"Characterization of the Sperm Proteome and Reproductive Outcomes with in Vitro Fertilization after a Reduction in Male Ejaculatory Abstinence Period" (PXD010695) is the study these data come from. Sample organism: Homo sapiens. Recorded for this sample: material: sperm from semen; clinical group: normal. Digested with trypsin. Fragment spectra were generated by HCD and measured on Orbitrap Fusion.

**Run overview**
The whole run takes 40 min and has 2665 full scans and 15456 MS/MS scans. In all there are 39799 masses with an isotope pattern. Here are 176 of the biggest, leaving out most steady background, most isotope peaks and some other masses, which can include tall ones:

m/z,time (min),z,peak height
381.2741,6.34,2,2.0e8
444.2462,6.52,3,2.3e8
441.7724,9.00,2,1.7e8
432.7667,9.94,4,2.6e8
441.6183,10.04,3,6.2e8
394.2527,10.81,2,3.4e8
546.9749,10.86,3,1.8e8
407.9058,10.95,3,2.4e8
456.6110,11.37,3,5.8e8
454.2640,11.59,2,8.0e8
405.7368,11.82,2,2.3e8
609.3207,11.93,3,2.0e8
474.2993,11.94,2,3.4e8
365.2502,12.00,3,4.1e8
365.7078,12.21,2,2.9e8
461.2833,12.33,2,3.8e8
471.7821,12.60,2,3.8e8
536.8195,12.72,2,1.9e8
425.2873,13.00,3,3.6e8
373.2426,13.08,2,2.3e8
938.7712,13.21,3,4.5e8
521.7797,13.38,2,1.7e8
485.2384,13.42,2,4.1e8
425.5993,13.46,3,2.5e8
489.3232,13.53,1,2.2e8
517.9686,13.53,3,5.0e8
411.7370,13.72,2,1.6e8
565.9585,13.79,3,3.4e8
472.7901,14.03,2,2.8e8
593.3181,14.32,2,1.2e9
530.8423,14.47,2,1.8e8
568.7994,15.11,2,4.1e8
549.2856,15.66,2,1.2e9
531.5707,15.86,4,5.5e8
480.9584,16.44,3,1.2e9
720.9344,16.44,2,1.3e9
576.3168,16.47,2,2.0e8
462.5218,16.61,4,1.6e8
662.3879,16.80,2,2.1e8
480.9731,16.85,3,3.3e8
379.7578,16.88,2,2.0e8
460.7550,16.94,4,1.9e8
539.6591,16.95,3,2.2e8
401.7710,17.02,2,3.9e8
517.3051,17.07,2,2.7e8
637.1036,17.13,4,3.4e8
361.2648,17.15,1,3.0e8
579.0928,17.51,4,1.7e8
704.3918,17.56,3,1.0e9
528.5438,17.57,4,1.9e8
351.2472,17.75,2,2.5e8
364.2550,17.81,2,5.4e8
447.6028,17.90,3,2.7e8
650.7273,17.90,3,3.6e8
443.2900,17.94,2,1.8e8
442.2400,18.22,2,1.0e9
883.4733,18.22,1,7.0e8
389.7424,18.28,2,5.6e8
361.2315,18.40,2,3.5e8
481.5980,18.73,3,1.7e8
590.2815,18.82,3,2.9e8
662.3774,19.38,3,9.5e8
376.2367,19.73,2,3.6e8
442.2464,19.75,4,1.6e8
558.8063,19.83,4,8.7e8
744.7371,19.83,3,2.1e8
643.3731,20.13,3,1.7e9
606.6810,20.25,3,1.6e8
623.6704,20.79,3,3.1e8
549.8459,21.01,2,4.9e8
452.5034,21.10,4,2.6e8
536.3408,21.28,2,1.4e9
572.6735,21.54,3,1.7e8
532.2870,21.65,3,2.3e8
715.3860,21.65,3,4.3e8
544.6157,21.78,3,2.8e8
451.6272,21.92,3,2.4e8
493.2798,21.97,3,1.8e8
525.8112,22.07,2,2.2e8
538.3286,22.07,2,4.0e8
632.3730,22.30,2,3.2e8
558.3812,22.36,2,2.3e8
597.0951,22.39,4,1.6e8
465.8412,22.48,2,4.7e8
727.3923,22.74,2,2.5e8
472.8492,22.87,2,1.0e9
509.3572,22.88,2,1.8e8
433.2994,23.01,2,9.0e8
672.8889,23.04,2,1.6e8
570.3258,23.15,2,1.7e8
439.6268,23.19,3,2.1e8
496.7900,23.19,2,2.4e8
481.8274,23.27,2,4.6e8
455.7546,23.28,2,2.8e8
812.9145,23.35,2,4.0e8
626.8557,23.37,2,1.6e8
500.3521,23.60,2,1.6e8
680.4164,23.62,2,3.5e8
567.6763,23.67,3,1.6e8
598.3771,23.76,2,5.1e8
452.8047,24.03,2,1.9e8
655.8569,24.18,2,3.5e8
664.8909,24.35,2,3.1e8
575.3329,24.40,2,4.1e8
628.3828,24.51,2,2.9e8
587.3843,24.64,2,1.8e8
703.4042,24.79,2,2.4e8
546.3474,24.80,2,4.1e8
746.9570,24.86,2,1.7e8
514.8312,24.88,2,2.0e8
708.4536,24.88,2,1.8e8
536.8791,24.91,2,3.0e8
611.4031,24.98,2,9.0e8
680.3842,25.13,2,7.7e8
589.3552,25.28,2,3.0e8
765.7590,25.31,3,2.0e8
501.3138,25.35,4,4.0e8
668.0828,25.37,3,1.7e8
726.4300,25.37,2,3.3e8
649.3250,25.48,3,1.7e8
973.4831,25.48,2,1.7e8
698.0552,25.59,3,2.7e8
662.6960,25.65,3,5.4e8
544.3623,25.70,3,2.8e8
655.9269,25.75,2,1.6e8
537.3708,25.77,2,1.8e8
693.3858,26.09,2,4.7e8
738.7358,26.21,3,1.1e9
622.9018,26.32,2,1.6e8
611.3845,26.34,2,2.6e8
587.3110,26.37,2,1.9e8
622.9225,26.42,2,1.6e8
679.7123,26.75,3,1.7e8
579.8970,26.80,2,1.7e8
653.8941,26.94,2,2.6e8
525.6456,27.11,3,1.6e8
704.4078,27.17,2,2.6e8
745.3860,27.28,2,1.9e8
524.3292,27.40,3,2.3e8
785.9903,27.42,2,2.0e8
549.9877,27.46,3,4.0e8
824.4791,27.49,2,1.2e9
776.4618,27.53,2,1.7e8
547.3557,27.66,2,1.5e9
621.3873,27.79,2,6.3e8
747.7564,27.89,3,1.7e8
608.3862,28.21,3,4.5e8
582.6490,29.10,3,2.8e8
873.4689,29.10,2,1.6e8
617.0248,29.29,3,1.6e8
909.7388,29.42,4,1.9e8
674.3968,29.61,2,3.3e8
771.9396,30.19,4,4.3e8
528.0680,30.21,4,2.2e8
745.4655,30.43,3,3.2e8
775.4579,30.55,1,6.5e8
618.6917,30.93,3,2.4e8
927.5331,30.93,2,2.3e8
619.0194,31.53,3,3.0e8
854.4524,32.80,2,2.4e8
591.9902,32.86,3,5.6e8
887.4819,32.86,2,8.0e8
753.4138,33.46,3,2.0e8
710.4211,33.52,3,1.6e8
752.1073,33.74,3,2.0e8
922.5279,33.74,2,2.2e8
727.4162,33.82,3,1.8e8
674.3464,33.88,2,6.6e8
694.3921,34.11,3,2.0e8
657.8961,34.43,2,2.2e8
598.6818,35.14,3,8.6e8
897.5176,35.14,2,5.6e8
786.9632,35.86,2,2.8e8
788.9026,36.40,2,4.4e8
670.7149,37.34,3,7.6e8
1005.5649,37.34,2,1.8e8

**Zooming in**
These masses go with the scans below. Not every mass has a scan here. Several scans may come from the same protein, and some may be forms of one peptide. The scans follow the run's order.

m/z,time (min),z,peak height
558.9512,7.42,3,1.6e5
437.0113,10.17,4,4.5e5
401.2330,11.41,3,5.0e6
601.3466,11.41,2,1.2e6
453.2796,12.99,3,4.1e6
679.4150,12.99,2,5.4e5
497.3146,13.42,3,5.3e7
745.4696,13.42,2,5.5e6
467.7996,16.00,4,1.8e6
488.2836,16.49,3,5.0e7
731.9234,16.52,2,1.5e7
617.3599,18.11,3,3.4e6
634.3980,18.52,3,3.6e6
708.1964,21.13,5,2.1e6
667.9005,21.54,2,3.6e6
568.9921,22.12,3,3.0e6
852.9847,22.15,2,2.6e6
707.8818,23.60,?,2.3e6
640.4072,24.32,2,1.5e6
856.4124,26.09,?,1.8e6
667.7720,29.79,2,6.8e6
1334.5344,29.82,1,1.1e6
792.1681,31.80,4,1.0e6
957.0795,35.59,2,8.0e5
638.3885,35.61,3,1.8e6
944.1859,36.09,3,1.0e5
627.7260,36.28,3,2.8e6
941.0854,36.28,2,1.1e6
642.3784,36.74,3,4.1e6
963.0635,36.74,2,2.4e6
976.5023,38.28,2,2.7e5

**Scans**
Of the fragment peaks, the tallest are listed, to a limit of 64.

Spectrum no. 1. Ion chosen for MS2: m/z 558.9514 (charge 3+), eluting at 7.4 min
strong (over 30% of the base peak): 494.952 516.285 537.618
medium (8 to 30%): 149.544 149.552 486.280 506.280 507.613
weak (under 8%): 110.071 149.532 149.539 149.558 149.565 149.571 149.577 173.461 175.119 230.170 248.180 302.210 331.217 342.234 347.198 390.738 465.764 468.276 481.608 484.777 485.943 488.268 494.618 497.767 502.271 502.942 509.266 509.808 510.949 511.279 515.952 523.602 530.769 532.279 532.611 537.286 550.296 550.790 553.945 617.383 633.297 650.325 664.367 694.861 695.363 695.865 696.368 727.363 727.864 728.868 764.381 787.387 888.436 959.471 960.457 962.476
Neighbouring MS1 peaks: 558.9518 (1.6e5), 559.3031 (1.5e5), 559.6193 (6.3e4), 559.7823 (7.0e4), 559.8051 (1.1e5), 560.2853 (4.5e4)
Fragment assignments: none
Assignment: unknown

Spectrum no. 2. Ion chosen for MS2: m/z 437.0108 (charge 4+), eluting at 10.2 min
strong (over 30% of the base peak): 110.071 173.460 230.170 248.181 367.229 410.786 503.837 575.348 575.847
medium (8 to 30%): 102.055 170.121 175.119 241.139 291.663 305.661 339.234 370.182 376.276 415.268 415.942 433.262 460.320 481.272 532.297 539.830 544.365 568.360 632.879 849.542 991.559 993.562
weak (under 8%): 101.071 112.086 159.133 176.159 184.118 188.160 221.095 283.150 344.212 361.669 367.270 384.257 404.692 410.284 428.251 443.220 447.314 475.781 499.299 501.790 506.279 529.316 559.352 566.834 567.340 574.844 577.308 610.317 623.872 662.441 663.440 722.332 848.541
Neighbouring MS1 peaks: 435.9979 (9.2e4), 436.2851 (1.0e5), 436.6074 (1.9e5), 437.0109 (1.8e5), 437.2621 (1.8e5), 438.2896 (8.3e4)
Fragment assignments:
ion	m/z
y1+	376.276
y2++	367.270
y3++	410.786
y4++	460.320
y5++	503.837
y6++	568.360
y7++	632.879
b1+	367.229
b1++	184.118
b2+	481.272
b2++	241.139
b3+	610.317
b3++	305.661
b4++	370.182
y6-H2O++	559.352
y7-H2O++	623.872
b4-NH3+	722.332
b4-NH3++	361.669
b5-H2O++	404.692
a1+	339.234
internal VSK[TMT6plex]	544.365
immonium E	102.055
immonium H	110.071
cleaved tag	230.170
Assignment: [TMT6plex]-HNEESVSK[TMT6plex]K[TMT6plex]
Match confidence: 99%

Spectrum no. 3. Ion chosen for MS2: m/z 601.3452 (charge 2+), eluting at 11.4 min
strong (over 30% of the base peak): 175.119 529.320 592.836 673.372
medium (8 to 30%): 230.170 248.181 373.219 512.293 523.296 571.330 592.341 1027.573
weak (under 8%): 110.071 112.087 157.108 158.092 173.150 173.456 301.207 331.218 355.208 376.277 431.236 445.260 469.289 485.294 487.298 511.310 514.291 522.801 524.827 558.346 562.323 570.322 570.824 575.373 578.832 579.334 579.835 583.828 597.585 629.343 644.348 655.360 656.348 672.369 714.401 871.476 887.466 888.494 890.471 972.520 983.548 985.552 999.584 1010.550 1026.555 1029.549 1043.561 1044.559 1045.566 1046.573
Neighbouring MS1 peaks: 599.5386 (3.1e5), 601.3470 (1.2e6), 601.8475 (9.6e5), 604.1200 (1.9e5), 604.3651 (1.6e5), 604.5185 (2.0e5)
Fragment assignments:
ion	m/z
y1+	175.119
y4+	529.320
y5+	644.348
b1+	331.218
b2+	445.260
b3+	558.346
b4+	673.372
b6+	871.476
b7+	1027.573
b7++	514.291
y1-H2O+	157.108
y1-NH3+	158.092
y4-H2O+	511.310
y4-NH3+	512.293
b4-H2O+	655.360
b4-NH3+	656.348
b7-NH3+	1010.550
a7+	999.584
precursor-H2O++	592.341
precursor-NH3++	592.836
internal PTR	355.208
immonium R-NH3	112.087
cleaved tag	230.170
Assignment: [TMT6plex]-TNIDPTRR
Match confidence: 99%

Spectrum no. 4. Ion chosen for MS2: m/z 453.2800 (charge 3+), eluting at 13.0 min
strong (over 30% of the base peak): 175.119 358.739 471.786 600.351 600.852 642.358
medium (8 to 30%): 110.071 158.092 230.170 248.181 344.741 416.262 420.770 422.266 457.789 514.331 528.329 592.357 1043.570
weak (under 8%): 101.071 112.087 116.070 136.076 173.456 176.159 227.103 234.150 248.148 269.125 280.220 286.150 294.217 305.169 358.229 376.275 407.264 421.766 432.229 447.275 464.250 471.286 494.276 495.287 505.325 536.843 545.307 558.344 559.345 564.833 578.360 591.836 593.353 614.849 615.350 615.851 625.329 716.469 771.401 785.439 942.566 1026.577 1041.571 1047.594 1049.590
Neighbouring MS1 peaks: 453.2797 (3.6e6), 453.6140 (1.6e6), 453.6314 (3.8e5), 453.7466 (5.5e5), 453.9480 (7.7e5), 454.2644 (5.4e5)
Fragment assignments:
ion	m/z
y1+	175.119
y3+	416.262
y4+	545.307
y5+	642.358
y6+	771.401
b1++	294.217
b2+	716.469
b2++	358.739
b3++	407.264
b4+	942.566
b4++	471.786
b5++	528.329
b6++	592.357
y1-NH3+	158.092
y2-NH3+	286.150
y5-NH3+	625.329
precursor-H2O+++	447.275
immonium Q	101.071
immonium R-NH3	112.087
cleaved tag	230.170
Assignment: [TMT6plex]-K[TMT6plex]EPELQR
Match confidence: 99%

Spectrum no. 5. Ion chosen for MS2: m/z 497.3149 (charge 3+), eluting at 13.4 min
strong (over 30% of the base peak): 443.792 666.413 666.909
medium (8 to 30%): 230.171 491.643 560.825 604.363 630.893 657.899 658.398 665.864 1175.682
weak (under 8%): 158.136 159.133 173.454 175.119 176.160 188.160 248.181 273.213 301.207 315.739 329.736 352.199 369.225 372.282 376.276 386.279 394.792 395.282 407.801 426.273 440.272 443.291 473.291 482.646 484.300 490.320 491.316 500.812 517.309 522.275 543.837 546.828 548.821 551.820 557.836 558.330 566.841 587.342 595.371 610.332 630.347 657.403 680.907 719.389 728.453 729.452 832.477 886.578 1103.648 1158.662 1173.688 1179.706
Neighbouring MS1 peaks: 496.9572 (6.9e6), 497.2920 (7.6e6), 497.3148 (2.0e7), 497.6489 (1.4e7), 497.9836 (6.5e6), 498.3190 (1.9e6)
Fragment assignments:
ion	m/z
y1+	376.276
y2+	490.320
y3+	604.363
y4+	719.389
y5+	832.477
y6++	595.371
b1+	301.207
b2++	329.736
b3++	386.279
b4+	886.578
b4++	443.792
b5++	500.812
b6++	557.836
y2-NH3+	473.291
y3-NH3+	587.342
a1+	273.213
precursor-H2O+++	491.316
precursor-NH3+++	491.643
cleaved tag	230.171
Assignment: [TMT6plex]-AK[TMT6plex]LDNNK[TMT6plex]
Match confidence: 99%

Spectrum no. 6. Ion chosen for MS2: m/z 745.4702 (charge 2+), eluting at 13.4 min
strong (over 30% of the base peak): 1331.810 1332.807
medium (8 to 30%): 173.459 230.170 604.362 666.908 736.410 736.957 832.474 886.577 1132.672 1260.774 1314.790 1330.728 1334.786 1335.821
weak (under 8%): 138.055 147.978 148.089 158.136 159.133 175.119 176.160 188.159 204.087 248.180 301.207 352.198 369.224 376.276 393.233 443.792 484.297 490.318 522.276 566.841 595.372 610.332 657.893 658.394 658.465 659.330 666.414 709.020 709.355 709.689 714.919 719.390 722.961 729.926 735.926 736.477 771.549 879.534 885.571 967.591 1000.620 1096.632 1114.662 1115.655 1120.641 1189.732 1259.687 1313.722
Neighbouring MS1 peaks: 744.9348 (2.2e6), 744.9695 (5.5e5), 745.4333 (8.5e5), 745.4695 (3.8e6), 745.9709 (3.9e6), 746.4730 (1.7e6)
The same neutral mass as scan 5, at another charge and at about the same time. The peaks in common include that scan's b4+, b4++, y1+, y2+, y3+, y4+, y5+ and y6++.
Fragment assignments:
ion	m/z
y1+	376.276
y2+	490.318
y3+	604.362
y4+	719.390
y5+	832.474
y6+	1189.732
y6++	595.372
b1+	301.207
b2+	658.465
b3+	771.549
b4+	886.577
b4++	443.792
b5+	1000.620
b6+	1114.662
precursor-NH3++	736.957
cleaved tag	230.170
Assignment: [TMT6plex]-AK[TMT6plex]LDNNK[TMT6plex]
Match confidence: 99%
Likely interfering peptide: [TMT6plex]-YEK[TMT6plex]PGSPPR (2+), giving y1+ 175.119, y3+ 369.224, b2+ 522.276, y6+ 610.332, b3+ 879.534, y7+ 967.591, y8+ 1096.632, b6+ 1120.641

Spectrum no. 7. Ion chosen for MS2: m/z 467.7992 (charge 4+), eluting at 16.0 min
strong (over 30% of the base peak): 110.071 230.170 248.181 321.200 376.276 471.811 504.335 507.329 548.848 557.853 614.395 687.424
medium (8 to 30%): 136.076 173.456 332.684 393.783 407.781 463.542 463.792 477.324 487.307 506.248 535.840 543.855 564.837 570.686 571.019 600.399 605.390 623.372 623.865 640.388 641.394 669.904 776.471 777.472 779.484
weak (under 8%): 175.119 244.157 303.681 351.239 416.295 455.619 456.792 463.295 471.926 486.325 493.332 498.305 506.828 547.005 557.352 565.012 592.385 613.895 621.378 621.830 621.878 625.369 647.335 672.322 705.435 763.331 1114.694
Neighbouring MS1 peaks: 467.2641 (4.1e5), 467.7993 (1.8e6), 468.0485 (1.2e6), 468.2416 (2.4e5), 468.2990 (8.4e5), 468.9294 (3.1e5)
Fragment assignments:
ion	m/z
y1+	376.276
y2+	504.335
y3+	641.394
y3++	321.200
b2++	351.239
b3++	407.781
b4++	471.811
b5++	507.329
b6+	1114.694
b6++	557.853
b7++	614.395
b8+++	455.619
b9+++	498.305
y2-H2O+	486.325
y2-NH3+	487.307
y2-NH3++	244.157
b6-H2O++	548.848
b7-H2O++	605.390
precursor-H2O++++	463.295
precursor-NH3++++	463.542
immonium H	110.071
cleaved tag	230.170
precursor-NH3++++ isotope	463.792
Assignment: [TMT6plex]-K[TMT6plex]NIQATLHQK[TMT6plex]
Match confidence: 99%

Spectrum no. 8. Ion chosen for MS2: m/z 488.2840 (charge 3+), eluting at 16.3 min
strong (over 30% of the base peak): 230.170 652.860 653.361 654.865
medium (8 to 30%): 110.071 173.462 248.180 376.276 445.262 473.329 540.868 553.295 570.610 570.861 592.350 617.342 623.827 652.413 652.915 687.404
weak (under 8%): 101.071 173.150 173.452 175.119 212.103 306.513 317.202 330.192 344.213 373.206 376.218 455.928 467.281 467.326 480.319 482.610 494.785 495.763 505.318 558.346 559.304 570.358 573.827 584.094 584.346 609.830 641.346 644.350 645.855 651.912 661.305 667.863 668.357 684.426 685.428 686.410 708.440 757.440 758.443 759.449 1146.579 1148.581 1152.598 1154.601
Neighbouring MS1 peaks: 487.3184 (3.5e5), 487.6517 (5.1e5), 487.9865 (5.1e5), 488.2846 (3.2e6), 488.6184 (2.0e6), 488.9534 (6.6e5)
Fragment assignments:
ion	m/z
y1+	376.276
y2+	473.329
b2+	445.262
b3+	558.346
precursor-NH3+++	482.610
immonium Q	101.071
cleaved tag	230.170
Assignment: [TMT6plex]-QSLVDM[Oxidation]APK[TMT6plex]
Match confidence: 90%

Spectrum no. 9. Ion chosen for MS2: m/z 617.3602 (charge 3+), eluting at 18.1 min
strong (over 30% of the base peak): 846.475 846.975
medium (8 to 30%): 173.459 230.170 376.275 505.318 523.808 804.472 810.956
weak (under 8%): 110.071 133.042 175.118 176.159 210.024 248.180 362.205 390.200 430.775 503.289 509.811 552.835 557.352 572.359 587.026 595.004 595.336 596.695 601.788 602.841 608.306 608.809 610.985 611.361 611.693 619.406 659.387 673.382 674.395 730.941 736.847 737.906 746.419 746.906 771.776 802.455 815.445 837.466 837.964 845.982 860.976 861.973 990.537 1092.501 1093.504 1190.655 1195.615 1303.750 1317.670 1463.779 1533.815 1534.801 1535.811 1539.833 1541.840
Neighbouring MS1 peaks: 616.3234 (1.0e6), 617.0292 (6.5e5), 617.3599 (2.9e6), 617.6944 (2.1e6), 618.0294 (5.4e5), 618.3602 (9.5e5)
Fragment assignments:
ion	m/z
y1+	376.275
y2+	505.318
y5+	804.472
y7+	990.537
y8++	674.395
y9++	730.941
b1+	390.200
b2+	503.289
b3++	430.775
b5++	523.808
b8++	673.382
b9++	737.906
a1+	362.205
precursor-H2O+++	611.361
precursor-NH3+++	611.693
immonium C(cam)	133.042
cleaved tag	230.170
Assignment: [TMT6plex]-C[Carbamidomethyl]LK[TMT6plex]GEGEIEK[TMT6plex]
Match confidence: 99%

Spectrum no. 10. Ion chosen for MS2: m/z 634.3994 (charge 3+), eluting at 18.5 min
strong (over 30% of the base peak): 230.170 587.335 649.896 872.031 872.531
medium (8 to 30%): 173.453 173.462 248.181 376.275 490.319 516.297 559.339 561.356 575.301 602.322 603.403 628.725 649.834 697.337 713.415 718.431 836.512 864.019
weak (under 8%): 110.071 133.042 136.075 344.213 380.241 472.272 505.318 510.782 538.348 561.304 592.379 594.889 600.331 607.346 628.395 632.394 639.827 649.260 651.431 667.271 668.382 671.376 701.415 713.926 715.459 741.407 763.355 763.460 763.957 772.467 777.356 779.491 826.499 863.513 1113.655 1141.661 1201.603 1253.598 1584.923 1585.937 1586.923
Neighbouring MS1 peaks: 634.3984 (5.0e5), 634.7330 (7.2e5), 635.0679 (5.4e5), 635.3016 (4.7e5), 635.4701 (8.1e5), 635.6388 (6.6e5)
Fragment assignments:
ion	m/z
y1+	376.275
y3+	603.403
y4+	718.431
y5++	538.348
y6++	594.889
y7++	651.431
y8++	715.459
y9++	779.491
b1+	344.213
b2+	472.272
b3+	600.331
b4+	713.415
b5+	826.499
b6++	592.379
b7++	649.896
b8++	713.926
b9++	763.460
precursor-H2O+++	628.395
precursor-NH3+++	628.725
cleaved tag	230.170
b9++ isotope	763.957
Assignment: [TMT6plex]-NQQILK[TMT6plex]DQVK[TMT6plex]
Match confidence: 99%

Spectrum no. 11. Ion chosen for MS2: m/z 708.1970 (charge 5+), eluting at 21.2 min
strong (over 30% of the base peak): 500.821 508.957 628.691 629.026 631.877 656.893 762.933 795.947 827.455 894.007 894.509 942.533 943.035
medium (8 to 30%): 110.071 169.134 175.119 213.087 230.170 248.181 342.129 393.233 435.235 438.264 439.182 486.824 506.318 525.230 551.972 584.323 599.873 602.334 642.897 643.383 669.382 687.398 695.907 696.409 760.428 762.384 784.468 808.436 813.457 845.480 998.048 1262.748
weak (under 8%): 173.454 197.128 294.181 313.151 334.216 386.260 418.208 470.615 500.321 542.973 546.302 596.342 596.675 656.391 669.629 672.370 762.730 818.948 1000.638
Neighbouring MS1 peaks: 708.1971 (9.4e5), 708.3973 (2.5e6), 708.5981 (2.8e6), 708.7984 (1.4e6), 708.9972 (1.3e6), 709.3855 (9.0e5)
Fragment assignments:
ion	m/z
y1+	175.119
y3+	435.235
y6+	808.436
y8+	1262.748
y8++	631.877
y9++	695.907
y10++	760.428
y11++	795.947
y12++	845.480
y13++	894.007
y13+++	596.342
y14++	942.533
y14+++	628.691
b1+	393.233
b2+	506.318
b3+	643.383
b4+	1000.638
b4++	500.821
b4+++	334.216
b6++	599.873
b7++	656.893
b7+++	438.264
b8+++	470.615
b9++	762.933
b9+++	508.957
b10++	827.455
b10+++	551.972
b11+++	584.323
y3-NH3+	418.208
y9-NH3++	687.398
y15-H2O++	998.048
b8-H2O++	696.409
b10-NH3++	818.948
internal PV-CO	169.134
internal PV	197.128
internal PD	213.087
internal PPV	294.181
internal PTN	313.151
internal PDE	342.129
internal PDEP	439.182
internal PTNPD	525.230
immonium H	110.071
cleaved tag	230.170
y13+++ isotope	596.675
y14+++ isotope	629.026
y13++ isotope	894.509
y14++ isotope	943.035
Assignment: [TMT6plex]-YIHK[TMT6plex]PTNPDEPPVAEQPK[TMT6plex]PLYPYR
Match confidence: 99%

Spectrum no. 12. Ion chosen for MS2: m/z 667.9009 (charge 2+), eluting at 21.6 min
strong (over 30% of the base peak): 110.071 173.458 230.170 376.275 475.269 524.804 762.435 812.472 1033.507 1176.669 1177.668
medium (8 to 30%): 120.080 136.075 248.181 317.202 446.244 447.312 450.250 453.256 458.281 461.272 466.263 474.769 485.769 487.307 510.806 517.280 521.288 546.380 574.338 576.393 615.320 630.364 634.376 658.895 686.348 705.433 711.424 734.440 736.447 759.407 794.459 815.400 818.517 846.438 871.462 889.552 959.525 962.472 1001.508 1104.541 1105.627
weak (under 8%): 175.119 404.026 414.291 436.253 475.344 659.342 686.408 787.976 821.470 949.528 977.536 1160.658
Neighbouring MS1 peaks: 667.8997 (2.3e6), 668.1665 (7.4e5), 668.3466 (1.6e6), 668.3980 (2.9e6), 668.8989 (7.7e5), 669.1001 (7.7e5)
Fragment assignments:
ion	m/z
y1+	376.275
y3+	576.393
y4+	705.433
y5+	818.517
y6+	889.552
b1+	317.202
b2+	446.244
b3+	517.280
b4+	630.364
b5+	759.407
b6+	846.438
b7+	959.525
precursor-H2O++	658.895
cleaved tag	230.170
Assignment: [TMT6plex]-SEALESIK[TMT6plex]
Match confidence: 90%

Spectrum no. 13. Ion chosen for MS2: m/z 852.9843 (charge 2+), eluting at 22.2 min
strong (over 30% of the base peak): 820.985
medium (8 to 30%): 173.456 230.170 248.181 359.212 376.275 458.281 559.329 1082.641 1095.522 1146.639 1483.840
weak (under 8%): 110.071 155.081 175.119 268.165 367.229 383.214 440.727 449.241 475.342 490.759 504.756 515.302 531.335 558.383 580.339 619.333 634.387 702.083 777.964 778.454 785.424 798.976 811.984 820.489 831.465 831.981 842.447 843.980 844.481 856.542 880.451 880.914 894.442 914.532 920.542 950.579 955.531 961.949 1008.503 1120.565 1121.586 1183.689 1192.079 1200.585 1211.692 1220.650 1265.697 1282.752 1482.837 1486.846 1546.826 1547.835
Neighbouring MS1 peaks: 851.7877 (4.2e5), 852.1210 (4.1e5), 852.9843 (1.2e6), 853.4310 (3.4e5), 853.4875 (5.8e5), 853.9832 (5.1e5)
Fragment assignments:
ion	m/z
y1+	376.275
y2+	475.342
y6+	920.542
y8+	1146.639
b1+	359.212
b2+	458.281
b3+	559.329
b5+	785.424
b6+	842.447
b7+	955.531
y3-CH4SO+	558.383
y6-CH4SO+	856.542
y8-CH4SO+	1082.641
y9-CH4SO+	1183.689
y10-CH4SO+	1282.752
b10-CH4SO+	1265.697
a3+	531.335
precursor-CH4SO++	820.985
precursor-H2O++	843.980
cleaved tag	230.170
precursor-H2O++ isotope	844.481
Assignment: [TMT6plex]-EVTPEGLQM[Oxidation]VK[TMT6plex]
Match confidence: 99%

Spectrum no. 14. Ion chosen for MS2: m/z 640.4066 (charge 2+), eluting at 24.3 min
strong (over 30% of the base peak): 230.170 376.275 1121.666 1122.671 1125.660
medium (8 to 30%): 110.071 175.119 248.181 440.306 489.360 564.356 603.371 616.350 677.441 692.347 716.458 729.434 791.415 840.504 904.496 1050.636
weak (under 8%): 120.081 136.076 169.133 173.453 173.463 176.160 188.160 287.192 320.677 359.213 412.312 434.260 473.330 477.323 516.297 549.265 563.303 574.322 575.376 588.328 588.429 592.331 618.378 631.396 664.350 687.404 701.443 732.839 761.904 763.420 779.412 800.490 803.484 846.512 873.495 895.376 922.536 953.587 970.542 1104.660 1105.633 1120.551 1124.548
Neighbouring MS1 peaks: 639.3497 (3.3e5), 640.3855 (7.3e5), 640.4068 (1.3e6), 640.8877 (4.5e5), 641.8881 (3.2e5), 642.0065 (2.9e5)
Fragment assignments:
ion	m/z
y1+	376.275
y2+	477.323
y3+	564.356
y4+	677.441
y5+	840.504
y6+	953.587
b2+	440.306
b3+	603.371
b4+	716.458
b5+	803.484
a2+	412.312
a3+	575.376
precursor-H2O++	631.396
immonium Y	136.076
cleaved tag	230.170
Assignment: [TMT6plex]-PLYLSTK[TMT6plex]
Match confidence: 99%

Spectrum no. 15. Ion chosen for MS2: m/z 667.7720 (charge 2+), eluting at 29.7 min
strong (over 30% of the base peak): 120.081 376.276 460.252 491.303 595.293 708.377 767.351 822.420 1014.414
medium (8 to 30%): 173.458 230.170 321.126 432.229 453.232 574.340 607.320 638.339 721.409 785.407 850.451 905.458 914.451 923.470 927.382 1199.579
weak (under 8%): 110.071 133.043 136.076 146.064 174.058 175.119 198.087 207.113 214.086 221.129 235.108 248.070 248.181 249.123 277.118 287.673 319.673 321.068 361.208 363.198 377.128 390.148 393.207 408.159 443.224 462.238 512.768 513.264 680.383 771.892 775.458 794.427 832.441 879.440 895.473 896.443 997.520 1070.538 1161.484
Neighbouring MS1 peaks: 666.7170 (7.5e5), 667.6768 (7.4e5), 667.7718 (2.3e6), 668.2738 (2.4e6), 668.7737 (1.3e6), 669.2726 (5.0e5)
Fragment assignments:
ion	m/z
y1+	175.119
y3+	363.198
y4+	460.252
y5+	607.320
y6+	767.351
y7+	927.382
y8+	1014.414
y9+	1161.484
b1+	174.058
b2+	321.126
b3+	408.159
y4-NH3+	443.224
b3-H2O+	390.148
a1+	146.064
immonium F	120.081
immonium C(cam)	133.043
Assignment: [Acetyl]-MFSC[Carbamidomethyl]C[Carbamidomethyl]FPTSR
Match confidence: 99%

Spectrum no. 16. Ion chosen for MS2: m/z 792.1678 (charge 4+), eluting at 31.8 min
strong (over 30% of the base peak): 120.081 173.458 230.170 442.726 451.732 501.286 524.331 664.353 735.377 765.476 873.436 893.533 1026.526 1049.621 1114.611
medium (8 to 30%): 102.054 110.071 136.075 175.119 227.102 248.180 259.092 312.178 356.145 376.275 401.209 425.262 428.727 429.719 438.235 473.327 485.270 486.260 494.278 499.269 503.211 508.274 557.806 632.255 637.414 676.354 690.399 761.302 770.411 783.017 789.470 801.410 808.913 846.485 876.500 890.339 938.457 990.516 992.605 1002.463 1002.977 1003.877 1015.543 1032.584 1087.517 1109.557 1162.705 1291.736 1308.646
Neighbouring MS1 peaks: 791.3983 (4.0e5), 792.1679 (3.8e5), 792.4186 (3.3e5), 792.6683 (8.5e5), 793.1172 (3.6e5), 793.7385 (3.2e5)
Fragment assignments:
ion	m/z
y1+	175.119
y2+	312.178
y3+	425.262
y4+	524.331
y5+	637.414
y6+	765.476
y7+	893.533
y8+	992.605
y9+	1049.621
y10+	1162.705
y11+	1291.736
y17++	1026.526
b3+	501.286
b4+	664.353
b5+	801.410
b5++	401.209
b6++	451.732
b7+	1015.543
b7++	508.274
b8+	1114.611
b8++	557.806
b11++	735.377
b12++	808.913
b13++	873.436
b15++	1002.463
b17++	1087.517
y7-NH3+	876.500
y9-NH3+	1032.584
b6-H2O++	442.726
b7-H2O++	499.269
internal PE	227.102
internal EE	259.092
internal PEE	356.145
internal PEEF	503.211
internal PEEFE	632.255
internal PEEFEE	761.302
immonium E	102.054
immonium H	110.071
immonium F	120.081
immonium Y	136.075
cleaved tag	230.170
Assignment: [TMT6plex]-VGDYHTLVPEEFEEEIGVQQIVIHR
Match confidence: 99%

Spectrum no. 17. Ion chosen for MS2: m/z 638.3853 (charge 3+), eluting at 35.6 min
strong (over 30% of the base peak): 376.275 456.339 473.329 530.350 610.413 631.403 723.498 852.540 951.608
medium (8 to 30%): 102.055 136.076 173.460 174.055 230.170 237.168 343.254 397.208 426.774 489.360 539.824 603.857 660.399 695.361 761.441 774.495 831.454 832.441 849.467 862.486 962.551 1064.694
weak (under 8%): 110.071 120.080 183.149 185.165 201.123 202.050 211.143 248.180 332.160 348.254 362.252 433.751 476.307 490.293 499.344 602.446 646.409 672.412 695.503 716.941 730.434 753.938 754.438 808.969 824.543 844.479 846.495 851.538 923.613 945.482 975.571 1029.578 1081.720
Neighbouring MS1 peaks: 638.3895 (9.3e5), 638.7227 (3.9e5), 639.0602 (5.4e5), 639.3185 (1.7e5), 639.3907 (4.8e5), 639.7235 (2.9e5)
Fragment assignments:
ion	m/z
y1+	376.275
y2+	473.329
y2++	237.168
y3+	530.350
y4+	631.403
y5+	849.467
y6+	962.551
b1+	343.254
b2+	456.339
b4+	610.413
b5+	723.498
b6+	852.540
b7+	951.608
b8+	1064.694
y5-H2O+	831.454
y5-NH3+	832.441
a5+	695.503
a6+	824.543
a7+	923.613
internal LP-CO	183.149
internal LP	211.143
internal LW[Dioxidation]	332.160
internal PGIE	397.208
immonium E	102.055
cleaved tag	230.170
Assignment: [TMT6plex]-LLPGIEVLW[Dioxidation]TGPK[TMT6plex]
Match confidence: 90%

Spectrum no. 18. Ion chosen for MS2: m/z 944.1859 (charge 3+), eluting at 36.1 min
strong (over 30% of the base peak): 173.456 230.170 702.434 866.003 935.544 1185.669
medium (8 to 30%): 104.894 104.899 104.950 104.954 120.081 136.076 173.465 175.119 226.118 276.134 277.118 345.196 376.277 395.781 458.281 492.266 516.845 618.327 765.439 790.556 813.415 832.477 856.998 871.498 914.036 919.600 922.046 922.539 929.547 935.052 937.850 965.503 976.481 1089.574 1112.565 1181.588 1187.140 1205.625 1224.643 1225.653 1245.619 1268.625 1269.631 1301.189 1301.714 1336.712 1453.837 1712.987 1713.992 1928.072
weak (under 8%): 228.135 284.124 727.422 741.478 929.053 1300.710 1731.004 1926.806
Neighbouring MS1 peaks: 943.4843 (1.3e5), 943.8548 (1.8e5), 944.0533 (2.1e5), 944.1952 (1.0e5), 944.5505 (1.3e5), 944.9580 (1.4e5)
Fragment assignments:
ion	m/z
y1+	376.277
y3+	790.556
y3++	395.781
y4+	919.600
y5++	516.845
y8+	1453.837
y8++	727.422
b1+	345.196
b2+	458.281
b5+	813.415
b6+	976.481
b7+	1089.574
b9-H2O+	1245.619
precursor-H2O+++	937.850
immonium Y	136.076
cleaved tag	230.170
Assignment: [TMT6plex]-DLPEEYLSSIYEEIEGK[TMT6plex]K[TMT6plex] selected as M+1
Match confidence: 99%

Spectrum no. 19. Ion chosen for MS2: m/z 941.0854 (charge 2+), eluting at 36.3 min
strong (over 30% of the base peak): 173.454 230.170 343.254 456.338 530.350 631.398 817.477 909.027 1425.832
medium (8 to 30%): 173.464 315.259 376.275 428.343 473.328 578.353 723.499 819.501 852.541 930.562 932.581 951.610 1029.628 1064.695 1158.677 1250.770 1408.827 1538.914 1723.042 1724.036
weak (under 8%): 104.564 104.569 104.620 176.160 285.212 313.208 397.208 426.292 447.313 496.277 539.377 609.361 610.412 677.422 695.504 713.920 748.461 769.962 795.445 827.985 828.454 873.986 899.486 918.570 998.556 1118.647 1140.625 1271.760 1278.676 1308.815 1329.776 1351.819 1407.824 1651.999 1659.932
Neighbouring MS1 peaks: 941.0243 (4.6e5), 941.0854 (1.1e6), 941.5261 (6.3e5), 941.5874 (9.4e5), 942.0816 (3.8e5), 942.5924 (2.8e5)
Relative to scan 17, this peptide measures about 31.98 Da lighter. Shared peaks include scan 17's b5+, b6+, b7+, b8+, y1+, y2+, y3+ and y4+. Shifted by that mass: that scan's y5+ to 817.477, y6+ to 930.562.
Fragment assignments:
ion	m/z
y1+	376.275
y2+	473.328
y3+	530.350
y4+	631.398
y5+	817.477
y6+	930.562
y7+	1029.628
y8+	1158.677
y9+	1271.760
y11+	1425.832
y12+	1538.914
y12++	769.962
b1+	343.254
b2+	456.338
b4+	610.412
b5+	723.499
b6+	852.541
b7+	951.610
b8+	1064.695
b9+	1250.770
b10+	1351.819
y11-H2O+	1407.824
a1+	315.259
a2+	428.343
a5+	695.504
internal PGIE	397.208
internal PGIEV	496.277
internal PGIEVL	609.361
cleaved tag	230.170
Assignment: [TMT6plex]-LLPGIEVLWTGPK[TMT6plex]
Match confidence: 99%
Likely interfering peptide: [TMT6plex]-M[Oxidation]LLC[Carbamidomethyl]EAVAAVMAK[TMT6plex] (2+), giving y2+ 447.313, y3+ 578.353, y4+ 677.422, y5+ 748.461, y6+ 819.501, y7+ 918.570, y9+ 1118.647, y10+ 1278.676

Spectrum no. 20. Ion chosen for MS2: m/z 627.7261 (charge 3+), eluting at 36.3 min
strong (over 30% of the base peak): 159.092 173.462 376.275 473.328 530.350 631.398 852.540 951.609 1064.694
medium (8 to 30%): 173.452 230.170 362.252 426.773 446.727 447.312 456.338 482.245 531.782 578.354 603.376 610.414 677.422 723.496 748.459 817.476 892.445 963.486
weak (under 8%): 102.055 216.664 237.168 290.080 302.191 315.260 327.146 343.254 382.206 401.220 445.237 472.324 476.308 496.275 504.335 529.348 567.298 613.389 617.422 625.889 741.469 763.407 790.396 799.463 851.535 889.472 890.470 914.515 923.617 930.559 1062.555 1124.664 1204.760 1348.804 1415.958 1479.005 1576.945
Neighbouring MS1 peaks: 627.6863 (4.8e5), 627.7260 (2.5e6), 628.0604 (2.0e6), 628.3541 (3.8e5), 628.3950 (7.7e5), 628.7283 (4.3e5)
Same neutral mass as scan 19, in a different charge state and at about the same time. The peaks in common include that scan's b7+, b8+, y1+, y2+, y3+, y4+, y5+ and y6+.
Fragment assignments:
ion	m/z
y1+	376.275
y2+	473.328
y2++	237.168
y3+	530.350
y4+	631.398
y5+	817.476
y6+	930.559
b1+	343.254
b2+	456.338
b4+	610.414
b5+	723.496
b6+	852.540
b7+	951.609
b8+	1064.694
y4-H2O+	613.389
y5-H2O+	799.463
a1+	315.260
a7+	923.617
internal LWT	401.220
internal PGIEV	496.275
immonium E	102.055
immonium W	159.092
cleaved tag	230.170
Assignment: [TMT6plex]-LLPGIEVLWTGPK[TMT6plex]
Match confidence: 99%
Likely interfering peptide: [TMT6plex]-M[Oxidation]LLC[Carbamidomethyl]EAVAAVMAK[TMT6plex] (3+), giving y2+ 447.312, y3+ 578.354, b3+ 603.376, y4+ 677.422, y5+ 748.459, b4+ 763.407, b5+ 892.445, b6+ 963.486, b7+ 1062.555

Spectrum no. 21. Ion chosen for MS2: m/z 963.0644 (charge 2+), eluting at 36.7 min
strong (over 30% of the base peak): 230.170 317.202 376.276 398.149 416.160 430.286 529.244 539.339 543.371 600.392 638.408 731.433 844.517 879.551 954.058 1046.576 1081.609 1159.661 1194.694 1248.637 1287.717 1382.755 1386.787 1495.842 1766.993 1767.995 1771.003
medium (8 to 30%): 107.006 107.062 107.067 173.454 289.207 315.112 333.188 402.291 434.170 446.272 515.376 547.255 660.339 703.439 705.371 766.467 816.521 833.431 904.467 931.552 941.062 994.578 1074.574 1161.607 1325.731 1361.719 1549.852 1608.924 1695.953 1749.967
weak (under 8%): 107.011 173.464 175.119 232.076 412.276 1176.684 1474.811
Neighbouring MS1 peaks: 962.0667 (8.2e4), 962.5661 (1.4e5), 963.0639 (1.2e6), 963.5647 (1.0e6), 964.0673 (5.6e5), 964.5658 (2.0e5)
Fragment assignments:
ion	m/z
y1+	376.276
y2+	539.339
y3+	638.408
y4+	766.467
y5+	879.551
y6+	994.578
y7+	1081.609
y8+	1194.694
y9+	1325.731
y10+	1382.755
y11+	1495.842
y12+	1608.924
b1+	317.202
b2+	430.286
b3+	543.371
b4+	600.392
b5+	731.433
b6+	844.517
b7+	931.552
b8+	1046.576
b9+	1159.661
b10+	1287.717
b11+	1386.787
b12+	1549.852
y8-H2O+	1176.684
b2-H2O+	412.276
a1+	289.207
a2+	402.291
a3+	515.376
a5+	703.439
a6+	816.521
precursor-H2O++	954.058
cleaved tag	230.170
Assignment: [TMT6plex]-SLLGMLSDLQVYK[TMT6plex]
Match confidence: 99%

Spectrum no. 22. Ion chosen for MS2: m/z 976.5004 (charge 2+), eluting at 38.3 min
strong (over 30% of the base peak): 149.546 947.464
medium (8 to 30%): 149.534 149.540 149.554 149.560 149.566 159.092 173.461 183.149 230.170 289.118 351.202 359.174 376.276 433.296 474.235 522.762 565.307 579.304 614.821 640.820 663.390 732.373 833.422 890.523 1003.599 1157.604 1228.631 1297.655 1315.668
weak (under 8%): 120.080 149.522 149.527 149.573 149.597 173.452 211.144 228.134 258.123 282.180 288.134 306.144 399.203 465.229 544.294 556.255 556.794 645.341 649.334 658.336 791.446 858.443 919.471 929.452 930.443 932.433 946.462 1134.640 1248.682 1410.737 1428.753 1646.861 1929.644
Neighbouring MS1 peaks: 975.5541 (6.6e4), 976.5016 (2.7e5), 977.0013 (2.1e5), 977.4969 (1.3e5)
Fragment assignments:
ion	m/z
y2+	306.144
b3+	544.294
b4+	645.341
b5+	732.373
b6+	833.422
b7+	947.464
b9+	1157.604
b10+	1228.631
b11+	1315.668
b12+	1428.753
b14+	1646.861
y2-H2O+	288.134
y3-H2O+	359.174
b7-H2O+	929.452
b7-NH3+	930.443
b11-H2O+	1297.655
b12-H2O+	1410.737
a7+	919.471
internal PIA	282.180
immonium F	120.080
immonium W	159.092
cleaved tag	230.170
Assignment: [TMT6plex]-GQETSTNPIASIFAWT
Match confidence: 99%

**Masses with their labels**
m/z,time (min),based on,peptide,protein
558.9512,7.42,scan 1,unlabelled,-
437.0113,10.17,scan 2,[TMT6plex]-HNEESVSK[TMT6plex]K[TMT6plex],EEA1
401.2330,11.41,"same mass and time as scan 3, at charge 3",[TMT6plex]-TNIDPTRR,CEP76
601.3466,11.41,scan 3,[TMT6plex]-TNIDPTRR,CEP76
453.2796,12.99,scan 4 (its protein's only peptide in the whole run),[TMT6plex]-K[TMT6plex]EPELQR,ARHGEF37 (rests on one peptide)
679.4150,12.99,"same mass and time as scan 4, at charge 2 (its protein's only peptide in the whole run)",[TMT6plex]-K[TMT6plex]EPELQR,ARHGEF37 (rests on one peptide)
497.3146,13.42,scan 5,[TMT6plex]-AK[TMT6plex]LDNNK[TMT6plex],IDH1
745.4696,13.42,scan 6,[TMT6plex]-AK[TMT6plex]LDNNK[TMT6plex],IDH1
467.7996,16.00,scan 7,[TMT6plex]-K[TMT6plex]NIQATLHQK[TMT6plex],EEA1
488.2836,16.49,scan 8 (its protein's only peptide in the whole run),[TMT6plex]-QSLVDM[Oxidation]APK[TMT6plex],POLR2E (rests on one peptide)
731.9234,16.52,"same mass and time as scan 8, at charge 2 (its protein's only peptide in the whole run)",[TMT6plex]-QSLVDM[Oxidation]APK[TMT6plex],POLR2E (rests on one peptide)
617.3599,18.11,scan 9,[TMT6plex]-C[Carbamidomethyl]LK[TMT6plex]GEGEIEK[TMT6plex],EEA1
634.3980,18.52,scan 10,[TMT6plex]-NQQILK[TMT6plex]DQVK[TMT6plex],EEA1
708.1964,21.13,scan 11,[TMT6plex]-YIHK[TMT6plex]PTNPDEPPVAEQPK[TMT6plex]PLYPYR,CEP76
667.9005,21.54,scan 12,[TMT6plex]-SEALESIK[TMT6plex],EEA1
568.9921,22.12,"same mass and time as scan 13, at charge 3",[TMT6plex]-EVTPEGLQM[Oxidation]VK[TMT6plex],PAICS
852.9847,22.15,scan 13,[TMT6plex]-EVTPEGLQM[Oxidation]VK[TMT6plex],PAICS
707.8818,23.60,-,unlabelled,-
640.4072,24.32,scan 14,[TMT6plex]-PLYLSTK[TMT6plex],IDH1
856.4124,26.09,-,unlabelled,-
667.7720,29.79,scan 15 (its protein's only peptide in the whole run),[Acetyl]-MFSC[Carbamidomethyl]C[Carbamidomethyl]FPTSR,CDRT15 (or a close relative) (rests on one peptide)
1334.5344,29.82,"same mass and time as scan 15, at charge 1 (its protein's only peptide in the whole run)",[Acetyl]-MFSC[Carbamidomethyl]C[Carbamidomethyl]FPTSR,CDRT15 (or a close relative) (rests on one peptide)
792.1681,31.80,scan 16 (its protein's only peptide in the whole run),[TMT6plex]-VGDYHTLVPEEFEEEIGVQQIVIHR,PRSS12 (rests on one peptide)
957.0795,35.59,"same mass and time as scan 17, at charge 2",[TMT6plex]-LLPGIEVLW[Dioxidation]TGPK[TMT6plex],OGA
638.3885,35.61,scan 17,[TMT6plex]-LLPGIEVLW[Dioxidation]TGPK[TMT6plex],OGA
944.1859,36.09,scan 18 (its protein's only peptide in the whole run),[TMT6plex]-DLPEEYLSSIYEEIEGK[TMT6plex]K[TMT6plex] selected as M+1,ARFGEF2 (rests on one peptide)
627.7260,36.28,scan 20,[TMT6plex]-LLPGIEVLWTGPK[TMT6plex],OGA
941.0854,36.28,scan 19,[TMT6plex]-LLPGIEVLWTGPK[TMT6plex],OGA
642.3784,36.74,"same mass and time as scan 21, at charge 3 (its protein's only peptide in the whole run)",[TMT6plex]-SLLGMLSDLQVYK[TMT6plex],CUL4A (rests on one peptide)
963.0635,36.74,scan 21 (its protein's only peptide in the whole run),[TMT6plex]-SLLGMLSDLQVYK[TMT6plex],CUL4A (rests on one peptide)
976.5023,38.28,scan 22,[TMT6plex]-GQETSTNPIASIFAWT,IDH1

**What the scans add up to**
- Scans 2, 7, 9, 10 and 12: 5 peptides of Early endosome antigen 1 (EEA1, Q15075). These scans cover residues 325-342, 792-799, 1192-1201 and 1299-1308 of its 1411 residues.
- Scans 3 and 11: 2 peptides of Centrosomal protein of 76 kDa (CEP76, Q8TAP6). These scans cover residues 99-106 and 431-454 of its 659 residues.
- Scans 5, 6, 14 and 22: 3 peptides of Isocitrate dehydrogenase [NADP] cytoplasmic (IDH1, O75874). These scans cover residues 206-212, 322-337 and 344-350 of its 414 residues.